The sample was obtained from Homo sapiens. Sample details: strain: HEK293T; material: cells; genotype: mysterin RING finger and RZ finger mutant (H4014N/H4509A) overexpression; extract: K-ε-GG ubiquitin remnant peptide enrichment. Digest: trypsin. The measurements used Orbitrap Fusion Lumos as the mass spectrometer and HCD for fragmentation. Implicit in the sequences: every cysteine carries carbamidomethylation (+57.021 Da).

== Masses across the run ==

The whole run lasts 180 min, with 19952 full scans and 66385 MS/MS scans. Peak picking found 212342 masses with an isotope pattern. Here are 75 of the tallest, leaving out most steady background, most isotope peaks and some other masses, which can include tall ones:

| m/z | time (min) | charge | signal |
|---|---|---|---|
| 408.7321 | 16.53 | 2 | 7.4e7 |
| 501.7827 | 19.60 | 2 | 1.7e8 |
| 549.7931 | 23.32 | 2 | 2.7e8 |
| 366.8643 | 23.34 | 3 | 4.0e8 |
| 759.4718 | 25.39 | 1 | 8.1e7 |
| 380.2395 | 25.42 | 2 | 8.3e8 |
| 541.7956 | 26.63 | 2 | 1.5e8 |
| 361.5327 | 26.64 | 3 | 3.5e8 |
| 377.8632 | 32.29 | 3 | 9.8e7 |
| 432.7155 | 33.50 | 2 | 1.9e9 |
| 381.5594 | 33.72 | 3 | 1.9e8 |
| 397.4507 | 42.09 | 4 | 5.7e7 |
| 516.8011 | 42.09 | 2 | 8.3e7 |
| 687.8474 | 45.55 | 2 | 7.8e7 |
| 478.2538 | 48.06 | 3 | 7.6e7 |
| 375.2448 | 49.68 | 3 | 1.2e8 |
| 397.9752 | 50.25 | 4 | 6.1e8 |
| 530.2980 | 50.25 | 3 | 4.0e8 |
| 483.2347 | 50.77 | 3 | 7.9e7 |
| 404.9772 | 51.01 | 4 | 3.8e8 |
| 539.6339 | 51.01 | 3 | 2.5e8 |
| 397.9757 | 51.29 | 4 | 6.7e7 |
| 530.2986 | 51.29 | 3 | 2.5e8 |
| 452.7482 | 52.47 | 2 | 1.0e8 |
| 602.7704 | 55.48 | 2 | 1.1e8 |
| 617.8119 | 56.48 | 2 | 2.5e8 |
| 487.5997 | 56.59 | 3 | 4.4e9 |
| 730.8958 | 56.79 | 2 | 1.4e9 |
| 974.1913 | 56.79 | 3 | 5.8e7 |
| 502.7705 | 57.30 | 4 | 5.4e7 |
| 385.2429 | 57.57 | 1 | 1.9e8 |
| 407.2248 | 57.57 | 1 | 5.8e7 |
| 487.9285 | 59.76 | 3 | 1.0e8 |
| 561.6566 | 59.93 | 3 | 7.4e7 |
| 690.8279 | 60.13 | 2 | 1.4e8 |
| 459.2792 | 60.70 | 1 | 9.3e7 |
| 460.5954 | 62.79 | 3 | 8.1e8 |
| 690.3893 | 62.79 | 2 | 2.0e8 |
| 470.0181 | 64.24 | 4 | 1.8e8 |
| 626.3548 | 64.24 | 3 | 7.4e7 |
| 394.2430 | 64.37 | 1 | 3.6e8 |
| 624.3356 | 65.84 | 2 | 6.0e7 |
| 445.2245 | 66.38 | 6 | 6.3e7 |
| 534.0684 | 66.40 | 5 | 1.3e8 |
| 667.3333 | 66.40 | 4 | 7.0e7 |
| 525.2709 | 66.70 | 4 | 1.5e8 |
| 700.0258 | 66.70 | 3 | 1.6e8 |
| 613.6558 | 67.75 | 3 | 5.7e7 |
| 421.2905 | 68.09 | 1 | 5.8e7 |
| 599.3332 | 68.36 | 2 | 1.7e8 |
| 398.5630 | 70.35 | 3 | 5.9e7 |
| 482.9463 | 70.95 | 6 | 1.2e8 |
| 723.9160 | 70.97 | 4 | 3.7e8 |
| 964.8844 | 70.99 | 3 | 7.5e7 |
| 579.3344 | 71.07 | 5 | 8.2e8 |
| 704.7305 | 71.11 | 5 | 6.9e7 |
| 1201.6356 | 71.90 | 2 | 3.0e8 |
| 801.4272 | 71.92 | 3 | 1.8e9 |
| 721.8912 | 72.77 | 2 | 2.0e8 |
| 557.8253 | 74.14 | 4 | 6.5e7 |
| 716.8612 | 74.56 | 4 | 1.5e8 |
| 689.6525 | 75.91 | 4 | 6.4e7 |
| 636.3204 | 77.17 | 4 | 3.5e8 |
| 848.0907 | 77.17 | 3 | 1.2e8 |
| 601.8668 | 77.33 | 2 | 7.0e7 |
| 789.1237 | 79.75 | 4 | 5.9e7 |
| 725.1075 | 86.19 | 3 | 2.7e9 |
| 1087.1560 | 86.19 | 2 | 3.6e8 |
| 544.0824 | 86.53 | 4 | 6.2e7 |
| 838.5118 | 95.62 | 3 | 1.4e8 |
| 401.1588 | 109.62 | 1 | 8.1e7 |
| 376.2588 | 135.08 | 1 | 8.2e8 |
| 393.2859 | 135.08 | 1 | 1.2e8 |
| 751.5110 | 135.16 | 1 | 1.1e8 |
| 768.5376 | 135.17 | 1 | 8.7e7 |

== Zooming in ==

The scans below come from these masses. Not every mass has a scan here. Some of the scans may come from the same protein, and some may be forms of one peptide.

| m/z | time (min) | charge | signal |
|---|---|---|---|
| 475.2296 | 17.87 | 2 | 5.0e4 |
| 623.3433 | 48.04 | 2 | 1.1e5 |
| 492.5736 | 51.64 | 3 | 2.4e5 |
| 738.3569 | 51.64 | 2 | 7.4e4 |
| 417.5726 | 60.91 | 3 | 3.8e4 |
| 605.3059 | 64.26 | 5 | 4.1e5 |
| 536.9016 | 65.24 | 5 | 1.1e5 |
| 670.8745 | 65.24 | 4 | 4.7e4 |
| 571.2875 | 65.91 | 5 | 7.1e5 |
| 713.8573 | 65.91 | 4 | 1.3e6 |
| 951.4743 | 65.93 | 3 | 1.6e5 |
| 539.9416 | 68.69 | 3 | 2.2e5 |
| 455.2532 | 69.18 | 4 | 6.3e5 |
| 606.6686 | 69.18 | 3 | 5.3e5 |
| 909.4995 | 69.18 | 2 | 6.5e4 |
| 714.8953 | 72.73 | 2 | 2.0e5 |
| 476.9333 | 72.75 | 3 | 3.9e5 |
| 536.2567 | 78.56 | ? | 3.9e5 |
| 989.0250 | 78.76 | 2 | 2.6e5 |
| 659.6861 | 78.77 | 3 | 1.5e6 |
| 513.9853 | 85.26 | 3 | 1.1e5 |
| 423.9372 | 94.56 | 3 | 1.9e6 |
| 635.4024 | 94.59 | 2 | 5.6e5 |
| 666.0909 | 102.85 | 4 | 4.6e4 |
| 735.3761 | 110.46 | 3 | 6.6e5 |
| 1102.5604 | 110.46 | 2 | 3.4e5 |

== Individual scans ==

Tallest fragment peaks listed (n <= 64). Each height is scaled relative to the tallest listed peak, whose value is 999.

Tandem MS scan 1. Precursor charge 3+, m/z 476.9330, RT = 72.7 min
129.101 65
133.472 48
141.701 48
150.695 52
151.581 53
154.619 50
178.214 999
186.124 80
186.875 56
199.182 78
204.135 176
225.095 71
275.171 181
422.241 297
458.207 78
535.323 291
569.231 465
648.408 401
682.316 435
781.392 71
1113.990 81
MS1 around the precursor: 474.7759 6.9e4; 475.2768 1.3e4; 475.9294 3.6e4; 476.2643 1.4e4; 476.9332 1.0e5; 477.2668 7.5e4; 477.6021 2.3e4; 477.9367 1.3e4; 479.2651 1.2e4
Call: SHTDQLVLIFAGK (99%)
Assignments: 569.231 = b5, 682.316 = b6, 648.408 = y6, 422.241 = y4, 535.323 = y5, 275.171 = y3, 204.135 = y2, 186.124 = y2-18, 781.392 = b7, 225.095 = b2, 129.101 = y1-18

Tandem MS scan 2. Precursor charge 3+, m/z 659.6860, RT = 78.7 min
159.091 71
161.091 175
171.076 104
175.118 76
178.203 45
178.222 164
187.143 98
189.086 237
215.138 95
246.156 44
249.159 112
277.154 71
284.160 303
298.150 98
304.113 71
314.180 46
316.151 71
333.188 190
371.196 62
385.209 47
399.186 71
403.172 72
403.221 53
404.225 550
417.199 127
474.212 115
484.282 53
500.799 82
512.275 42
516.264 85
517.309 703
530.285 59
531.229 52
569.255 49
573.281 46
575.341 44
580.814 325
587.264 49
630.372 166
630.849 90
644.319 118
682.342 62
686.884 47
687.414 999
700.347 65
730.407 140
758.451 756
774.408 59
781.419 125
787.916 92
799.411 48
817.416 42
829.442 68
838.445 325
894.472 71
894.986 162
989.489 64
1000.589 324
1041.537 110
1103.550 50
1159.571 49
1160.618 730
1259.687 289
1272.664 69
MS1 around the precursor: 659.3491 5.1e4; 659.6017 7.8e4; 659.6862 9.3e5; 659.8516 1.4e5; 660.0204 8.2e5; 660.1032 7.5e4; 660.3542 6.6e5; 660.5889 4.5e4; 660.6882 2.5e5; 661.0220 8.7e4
Call: STLTDSLVCK(+114.04)AGIIASAR (99%)
Assignments: 687.414 = y7, 758.451 = y8, 1160.618 = y10, 517.309 = y5, 404.225 = y4, 580.814 = y10^2, 838.445 = y15^2, 1000.589 = y9, 284.160 = b3-18, 1259.687 = y11, 189.086 = b2, 333.188 = y3, 161.091 = a2, 894.986 = y16^2, 730.407 = y13^2, 417.199 = internal LTDS, 474.212 = internal CK(+114.04)A, 171.076 = b2-18, 187.143 = internal TL-28, 215.138 = internal TL, 787.916 = y14^2, 500.799 = y9^2, 175.118 = y1, 403.172 = internal CK(+114.04), 304.113 = internal TDS, 316.151 = internal DSL, 829.442 = y15-18^2, 700.347 = b7-18, 403.221 = b4, 587.264 = b6-18, 799.411 = b8-18, 686.884 = y12^2, 385.209 = b4-18, 573.281 = internal VCK(+114.04)A, 314.180 = internal K(+114.04)A, 246.156 = y2

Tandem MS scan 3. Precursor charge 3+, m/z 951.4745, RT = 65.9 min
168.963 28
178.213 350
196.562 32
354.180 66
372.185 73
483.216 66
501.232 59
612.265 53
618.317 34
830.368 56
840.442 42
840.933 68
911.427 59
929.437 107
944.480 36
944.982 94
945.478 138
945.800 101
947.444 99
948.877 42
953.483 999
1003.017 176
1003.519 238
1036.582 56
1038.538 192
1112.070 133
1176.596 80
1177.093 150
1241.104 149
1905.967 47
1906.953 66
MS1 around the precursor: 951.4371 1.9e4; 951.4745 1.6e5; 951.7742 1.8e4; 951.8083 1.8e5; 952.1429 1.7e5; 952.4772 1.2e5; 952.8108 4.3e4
Call: EK(+114.04)EEFAVPENSSVQQFKEEISKR (90%)
Assignments: 953.483 = y16^2, 1003.519 = y17^2 M+1, 1038.538 = y18^2, 1003.017 = y17^2, 1177.093 = y20^2 M+1, 1241.104 = y21^2, 945.478 = p-18^3, 1112.070 = y19^2, 929.437 = b7-18, 945.800 = p-17^3, 947.444 = b7, 944.982 = y16-17^2, 1176.596 = y20^2, 372.185 = b2, 354.180 = b2-18, 483.216 = b3-18, 501.232 = b3, 1036.582 = y8, 830.368 = b6-18, 612.265 = b4-18, 1905.967 = y16, 840.442 = y14^2, 944.480 = y16-18^2

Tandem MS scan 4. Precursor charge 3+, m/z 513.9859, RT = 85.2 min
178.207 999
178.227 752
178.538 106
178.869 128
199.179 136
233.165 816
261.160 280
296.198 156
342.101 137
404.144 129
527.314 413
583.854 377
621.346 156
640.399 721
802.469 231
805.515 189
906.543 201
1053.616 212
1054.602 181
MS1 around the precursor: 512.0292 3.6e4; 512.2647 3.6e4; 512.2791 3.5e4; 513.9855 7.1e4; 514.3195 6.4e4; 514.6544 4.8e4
Call: FLLLFTFLKKNR (90%)
Assignments: 233.165 = a2, 640.399 = y10^2, 527.314 = y8^2, 583.854 = y9^2, 261.160 = b2, 1053.616 = y8, 906.543 = y7, 805.515 = y6

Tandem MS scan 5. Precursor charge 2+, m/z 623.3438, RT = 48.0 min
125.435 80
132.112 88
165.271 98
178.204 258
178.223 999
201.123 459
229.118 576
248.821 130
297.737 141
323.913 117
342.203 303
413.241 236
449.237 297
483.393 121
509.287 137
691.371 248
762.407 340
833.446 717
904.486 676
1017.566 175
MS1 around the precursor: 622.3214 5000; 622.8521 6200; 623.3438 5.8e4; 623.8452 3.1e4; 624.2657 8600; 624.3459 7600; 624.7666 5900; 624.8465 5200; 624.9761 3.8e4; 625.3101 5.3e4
Call: DLLAAAK(+114.04)TGSGK (98%)
Assignments: 833.446 = y8, 904.486 = y9, 229.118 = b2, 201.123 = a2, 762.407 = y7, 342.203 = b3, 449.237 = y5, 691.371 = y6, 413.241 = b4, 1017.566 = y10, 509.287 = y10^2

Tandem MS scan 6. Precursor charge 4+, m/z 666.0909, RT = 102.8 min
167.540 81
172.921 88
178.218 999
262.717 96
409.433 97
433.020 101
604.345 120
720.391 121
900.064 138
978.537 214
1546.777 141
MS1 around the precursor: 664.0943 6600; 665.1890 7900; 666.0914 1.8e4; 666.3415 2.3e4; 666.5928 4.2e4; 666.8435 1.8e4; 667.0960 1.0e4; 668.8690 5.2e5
Call: STAISLFYELSENDLNFIK(+114.04)QSK (55%) or another sequence or form (45%)
Assignments: 978.537 = y7, 720.391 = b7, 604.345 = y4

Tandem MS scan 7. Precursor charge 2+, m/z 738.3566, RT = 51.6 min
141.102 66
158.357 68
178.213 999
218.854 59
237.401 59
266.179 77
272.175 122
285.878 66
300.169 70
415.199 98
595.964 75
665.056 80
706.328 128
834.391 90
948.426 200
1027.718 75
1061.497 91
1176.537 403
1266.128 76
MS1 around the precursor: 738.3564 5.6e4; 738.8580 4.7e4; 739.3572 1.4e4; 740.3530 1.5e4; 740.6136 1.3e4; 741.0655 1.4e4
Call: LWDLNQK(+114.04)ECR (99%)
Assignments: 1176.537 = y8, 948.426 = y6, 706.328 = y4, 272.175 = a2, 415.199 = b3, 1061.497 = y7, 834.391 = y5, 300.169 = b2

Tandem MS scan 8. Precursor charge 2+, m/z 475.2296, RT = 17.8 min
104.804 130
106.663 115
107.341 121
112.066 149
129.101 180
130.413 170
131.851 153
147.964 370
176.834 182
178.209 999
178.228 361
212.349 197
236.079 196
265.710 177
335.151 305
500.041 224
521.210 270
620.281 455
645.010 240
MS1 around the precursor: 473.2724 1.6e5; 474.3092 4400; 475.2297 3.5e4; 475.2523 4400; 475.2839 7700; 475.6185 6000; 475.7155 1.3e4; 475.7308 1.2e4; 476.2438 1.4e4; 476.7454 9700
Call: SK(+114.04)VADCR (99%)
Assignments: 620.281 = y5, 335.151 = y2, 521.210 = y4

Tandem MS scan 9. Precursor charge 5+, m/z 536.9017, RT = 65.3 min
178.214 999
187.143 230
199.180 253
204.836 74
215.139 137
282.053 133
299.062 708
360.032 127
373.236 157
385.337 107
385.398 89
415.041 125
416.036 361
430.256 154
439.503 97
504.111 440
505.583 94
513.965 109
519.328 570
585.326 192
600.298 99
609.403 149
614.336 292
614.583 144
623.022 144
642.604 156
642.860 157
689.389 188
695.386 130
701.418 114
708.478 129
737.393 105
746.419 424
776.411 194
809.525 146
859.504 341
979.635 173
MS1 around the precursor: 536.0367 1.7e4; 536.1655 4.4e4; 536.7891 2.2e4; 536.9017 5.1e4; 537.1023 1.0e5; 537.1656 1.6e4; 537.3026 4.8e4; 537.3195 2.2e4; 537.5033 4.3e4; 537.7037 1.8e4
Call: ILKDQDTLSQHGIHDGLTVHLVIK (90%)
Assignments: 199.180 = a2, 585.326 = y16^3, 979.635 = y9, 609.403 = y5, 809.525 = y7, 623.022 = y17^3, 695.386 = b6-18, 708.478 = y6, 701.418 = y13^2

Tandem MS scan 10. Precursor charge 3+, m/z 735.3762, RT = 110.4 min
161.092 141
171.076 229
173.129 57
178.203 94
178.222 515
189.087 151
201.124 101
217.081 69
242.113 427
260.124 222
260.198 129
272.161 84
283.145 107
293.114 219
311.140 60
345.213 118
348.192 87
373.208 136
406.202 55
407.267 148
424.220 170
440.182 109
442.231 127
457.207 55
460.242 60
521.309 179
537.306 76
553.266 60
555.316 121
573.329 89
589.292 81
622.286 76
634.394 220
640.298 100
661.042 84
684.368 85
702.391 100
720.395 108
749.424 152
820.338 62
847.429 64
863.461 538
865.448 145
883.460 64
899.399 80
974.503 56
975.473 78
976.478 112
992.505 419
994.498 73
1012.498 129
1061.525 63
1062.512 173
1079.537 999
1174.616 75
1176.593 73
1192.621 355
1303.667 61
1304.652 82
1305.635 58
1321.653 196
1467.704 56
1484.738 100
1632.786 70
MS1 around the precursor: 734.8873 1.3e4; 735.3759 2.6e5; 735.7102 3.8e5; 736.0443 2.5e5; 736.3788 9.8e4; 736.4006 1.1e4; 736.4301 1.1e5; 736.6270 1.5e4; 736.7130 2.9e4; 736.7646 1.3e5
Call: STAISLFYELSENDLNFIK (99%)
Assignments: 1079.537 = y9, 863.461 = y7, 242.113 = b3-18, 992.505 = y8, 1192.621 = y10, 171.076 = b2-18, 260.124 = b3, 634.394 = y5, 293.114 = internal YE, 1321.653 = y11, 521.309 = y4, 1062.512 = y9-17, 749.424 = y6, 189.087 = b2, 407.267 = y3, 865.448 = b8-18, 161.092 = a2, 373.208 = b4, 260.198 = y2, 1012.498 = b9, 442.231 = b5-18, 555.316 = b6-18, 345.213 = a4, 440.182 = internal FYE, 720.395 = b7, 283.145 = internal FY-28, 201.124 = internal IS, 1484.738 = y12, 702.391 = b7-18, 573.329 = b6, 348.192 = internal SLF, 272.161 = internal AIS, 1304.652 = y11-17, 975.473 = y8-17, 1174.616 = y10-18, 994.498 = b9-18, 217.081 = internal SE, 883.460 = b8, 1061.525 = y9-18, 1303.667 = y11-18, 311.140 = internal FY, 553.266 = internal LFYE, 460.242 = b5, 173.129 = internal IS-28, 974.503 = y8-18, 1467.704 = y12-17, 457.207 = internal NDLN

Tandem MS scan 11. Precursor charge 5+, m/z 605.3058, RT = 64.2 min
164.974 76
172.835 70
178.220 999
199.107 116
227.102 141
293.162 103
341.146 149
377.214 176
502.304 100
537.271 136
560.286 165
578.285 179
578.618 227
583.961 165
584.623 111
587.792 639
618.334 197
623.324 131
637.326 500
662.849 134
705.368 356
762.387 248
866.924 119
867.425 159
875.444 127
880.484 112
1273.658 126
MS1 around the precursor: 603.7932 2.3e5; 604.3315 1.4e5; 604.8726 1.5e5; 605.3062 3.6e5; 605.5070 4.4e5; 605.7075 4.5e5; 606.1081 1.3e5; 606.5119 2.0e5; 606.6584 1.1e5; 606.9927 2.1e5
Call: TPK(+114.04)EKEEFAVPENSSVQQFKEEISK (45%) or TPKEK(+114.04)EEFAVPENSSVQQFKEEISK (40%)
The peaks do not settle the modification site.
Assignments (top candidate): 587.792 = b9^2, 637.326 = b10^2, 705.368 = y12^2, 762.387 = y13^2, 618.334 = y10^2, 560.286 = y9-17^2, 583.961 = y15^3, 867.425 = y15-17^2 M+1, 341.146 = internal PEN, 227.102 = internal PE, 875.444 = y15^2, 1273.658 = b10, 866.924 = y15-17^2, 199.107 = b2, 880.484 = y7

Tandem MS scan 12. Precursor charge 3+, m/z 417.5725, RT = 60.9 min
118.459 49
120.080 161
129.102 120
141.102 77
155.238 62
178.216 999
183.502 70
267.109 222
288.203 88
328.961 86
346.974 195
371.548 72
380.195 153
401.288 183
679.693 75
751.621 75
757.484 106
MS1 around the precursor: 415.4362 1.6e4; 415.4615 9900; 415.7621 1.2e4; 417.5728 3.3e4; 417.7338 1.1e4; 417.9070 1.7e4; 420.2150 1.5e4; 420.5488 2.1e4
Call: (+42.01)-SHLPMK(+114.04)LLR (99%)
Assignments: 267.109 = b2, 401.288 = y3, 380.195 = b3, 288.203 = y2

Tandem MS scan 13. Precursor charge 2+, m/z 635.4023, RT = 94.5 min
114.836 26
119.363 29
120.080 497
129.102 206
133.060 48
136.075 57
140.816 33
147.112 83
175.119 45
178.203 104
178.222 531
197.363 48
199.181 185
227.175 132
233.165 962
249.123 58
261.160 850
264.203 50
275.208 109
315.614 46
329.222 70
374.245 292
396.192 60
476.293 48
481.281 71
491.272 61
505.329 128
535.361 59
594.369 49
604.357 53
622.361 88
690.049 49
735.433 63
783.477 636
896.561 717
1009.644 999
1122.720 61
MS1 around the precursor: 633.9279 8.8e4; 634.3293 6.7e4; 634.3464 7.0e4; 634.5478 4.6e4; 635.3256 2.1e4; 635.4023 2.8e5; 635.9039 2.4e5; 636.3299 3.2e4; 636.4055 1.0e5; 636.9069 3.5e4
Against scan 4, this peptide measures about 270.15 Da lighter. Recurring here: that scan's b2. Moved by the same mass, divided by the ion's charge: scan 4's y6 to 535.361 (y4 here), y8 to 783.477 (y6 here), y10^2 to 505.329 (y8^2 here).
Call: FLLLFTFLKK (99%)
Assignments: 1009.644 = y8, 233.165 = a2, 261.160 = b2, 896.561 = y7, 783.477 = y6, 120.080 = F immonium, 374.245 = b3, 129.102 = y1-18, 199.181 = internal LL-28, 227.175 = internal LL, 505.329 = y8^2, 275.208 = y2, 147.112 = y1, 1122.720 = y9, 396.192 = internal FTF, 535.361 = y4, 249.123 = internal FT

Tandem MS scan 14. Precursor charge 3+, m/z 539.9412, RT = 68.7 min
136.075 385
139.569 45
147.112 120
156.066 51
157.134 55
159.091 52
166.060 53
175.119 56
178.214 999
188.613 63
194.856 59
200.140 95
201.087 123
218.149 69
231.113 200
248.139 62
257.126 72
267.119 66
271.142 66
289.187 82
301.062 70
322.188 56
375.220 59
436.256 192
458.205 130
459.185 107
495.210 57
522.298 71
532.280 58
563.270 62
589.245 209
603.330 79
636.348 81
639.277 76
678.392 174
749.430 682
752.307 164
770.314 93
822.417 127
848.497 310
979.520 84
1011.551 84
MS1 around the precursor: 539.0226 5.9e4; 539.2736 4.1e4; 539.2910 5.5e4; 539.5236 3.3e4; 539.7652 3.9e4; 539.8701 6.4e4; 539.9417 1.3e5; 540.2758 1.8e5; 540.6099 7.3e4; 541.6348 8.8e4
Call: QFAEMYVAK(+114.04)FAAK (99%)
Assignments: 749.430 = y6, 136.075 = Y immonium, 848.497 = y7, 589.245 = b5-18, 436.256 = y4, 678.392 = y5, 752.307 = b6-18, 458.205 = b4-18, 201.087 = internal AE, 147.112 = y1, 459.185 = b4-17, 200.140 = y2-18, 770.314 = b6, 1011.551 = y8, 289.187 = y3, 218.149 = y2, 248.139 = a2, 375.220 = y6^2

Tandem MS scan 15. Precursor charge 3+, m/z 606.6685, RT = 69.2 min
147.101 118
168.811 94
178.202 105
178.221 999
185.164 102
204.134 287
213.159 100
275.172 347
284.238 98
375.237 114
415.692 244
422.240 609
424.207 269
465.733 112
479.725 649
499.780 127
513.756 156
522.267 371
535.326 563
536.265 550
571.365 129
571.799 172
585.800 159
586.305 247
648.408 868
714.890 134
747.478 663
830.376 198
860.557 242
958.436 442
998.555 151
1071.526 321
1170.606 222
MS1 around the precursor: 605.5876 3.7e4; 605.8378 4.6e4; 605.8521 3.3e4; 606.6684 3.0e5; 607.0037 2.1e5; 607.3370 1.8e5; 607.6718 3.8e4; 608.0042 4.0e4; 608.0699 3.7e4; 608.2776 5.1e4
Relative to scan 1, the neutral mass is about 389.21 Da heavier. Recurring here: scan 1's y2, y3, y4, y5 and y6. Moved by the same mass: that scan's b5 to 958.436 (b7 here), b6 to 1071.526 (b8 here), b7 to 1170.606 (b9 here).
Call: FK(+114.04)SHTDQLVLIFAGK (99%)
Assignments: 648.408 = y6, 747.478 = y7, 479.725 = b7^2, 422.240 = y4, 535.326 = y5, 536.265 = b8^2, 958.436 = b7, 275.172 = y3, 1071.526 = b8, 204.134 = y2, 415.692 = b6^2, 860.557 = y8, 1170.606 = b9, 830.376 = b6, 585.800 = b9^2, 714.890 = y13^2, 185.164 = internal LV-28, 213.159 = internal LV

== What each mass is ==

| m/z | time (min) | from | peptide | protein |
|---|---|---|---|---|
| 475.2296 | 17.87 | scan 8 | SK(+114.04)VADCR | APAF1 |
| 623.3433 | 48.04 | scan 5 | DLLAAAK(+114.04)TGSGK | DDX18 |
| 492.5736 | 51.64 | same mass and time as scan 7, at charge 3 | LWDLNQK(+114.04)ECR | APAF1 |
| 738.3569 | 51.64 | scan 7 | LWDLNQK(+114.04)ECR | APAF1 |
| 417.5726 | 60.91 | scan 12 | (+42.01)-SHLPMK(+114.04)LLR | DDX18 |
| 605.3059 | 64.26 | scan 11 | TPK(+114.04)EKEEFAVPENSSVQQFKEEISK (site uncertain) | UBQLN1 |
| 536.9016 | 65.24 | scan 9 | ILKDQDTLSQHGIHDGLTVHLVIK | UBQLN1 |
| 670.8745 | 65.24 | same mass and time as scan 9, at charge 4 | ILKDQDTLSQHGIHDGLTVHLVIK | UBQLN1 |
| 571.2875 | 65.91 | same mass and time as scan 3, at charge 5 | EK(+114.04)EEFAVPENSSVQQFKEEISKR | UBQLN1 |
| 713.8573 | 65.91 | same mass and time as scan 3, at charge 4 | EK(+114.04)EEFAVPENSSVQQFKEEISKR | UBQLN1 |
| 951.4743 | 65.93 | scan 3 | EK(+114.04)EEFAVPENSSVQQFKEEISKR | UBQLN1 |
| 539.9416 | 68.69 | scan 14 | QFAEMYVAK(+114.04)FAAK | EEF2 |
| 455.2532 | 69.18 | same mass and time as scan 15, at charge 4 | FK(+114.04)SHTDQLVLIFAGK | UBQLN1 |
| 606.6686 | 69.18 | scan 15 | FK(+114.04)SHTDQLVLIFAGK | UBQLN1 |
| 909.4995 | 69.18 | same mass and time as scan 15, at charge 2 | FK(+114.04)SHTDQLVLIFAGK | UBQLN1 |
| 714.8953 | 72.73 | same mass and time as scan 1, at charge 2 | SHTDQLVLIFAGK | UBQLN1 |
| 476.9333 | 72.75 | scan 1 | SHTDQLVLIFAGK | UBQLN1 |
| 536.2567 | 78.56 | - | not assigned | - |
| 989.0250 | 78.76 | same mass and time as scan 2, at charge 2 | STLTDSLVCK(+114.04)AGIIASAR | EEF2 |
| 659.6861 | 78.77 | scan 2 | STLTDSLVCK(+114.04)AGIIASAR | EEF2 |
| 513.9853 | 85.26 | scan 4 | FLLLFTFLKKNR | DDX18 |
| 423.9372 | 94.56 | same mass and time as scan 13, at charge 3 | FLLLFTFLKK | DDX18 |
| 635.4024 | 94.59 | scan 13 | FLLLFTFLKK | DDX18 |
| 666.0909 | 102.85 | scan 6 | STAISLFYELSENDLNFIK(+114.04)QSK (uncertain) | EEF2, if the peptide is right |
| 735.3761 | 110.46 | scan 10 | STAISLFYELSENDLNFIK | EEF2 |
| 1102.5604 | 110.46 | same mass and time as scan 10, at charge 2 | STAISLFYELSENDLNFIK | EEF2 |

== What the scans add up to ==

- Scans 1, 3, 9, 11 and 15: 5 peptides of Ubiquilin-1 (UBQLN1, Q9UMX0). These scans cover residues 43-107 of its 589 residues.
- Scans 2, 10 and 14: 3 peptides of Elongation factor 2 (EEF2, P13639). These scans cover residues 33-50, 72-90 and 227-239 of its 858 residues. Scan 6 may belong here too.
- Scans 4, 5, 12 and 13: 4 peptides of ATP-dependent RNA helicase DDX18 (DDX18, Q9NVP1). These scans cover residues 2-10, 218-229 and 413-424 of its 670 residues.
- Scans 7 and 8: 2 peptides of Apoptotic protease-activating factor 1 (APAF1, O14727). These scans cover residues 727-736 and 873-879 of its 1248 residues.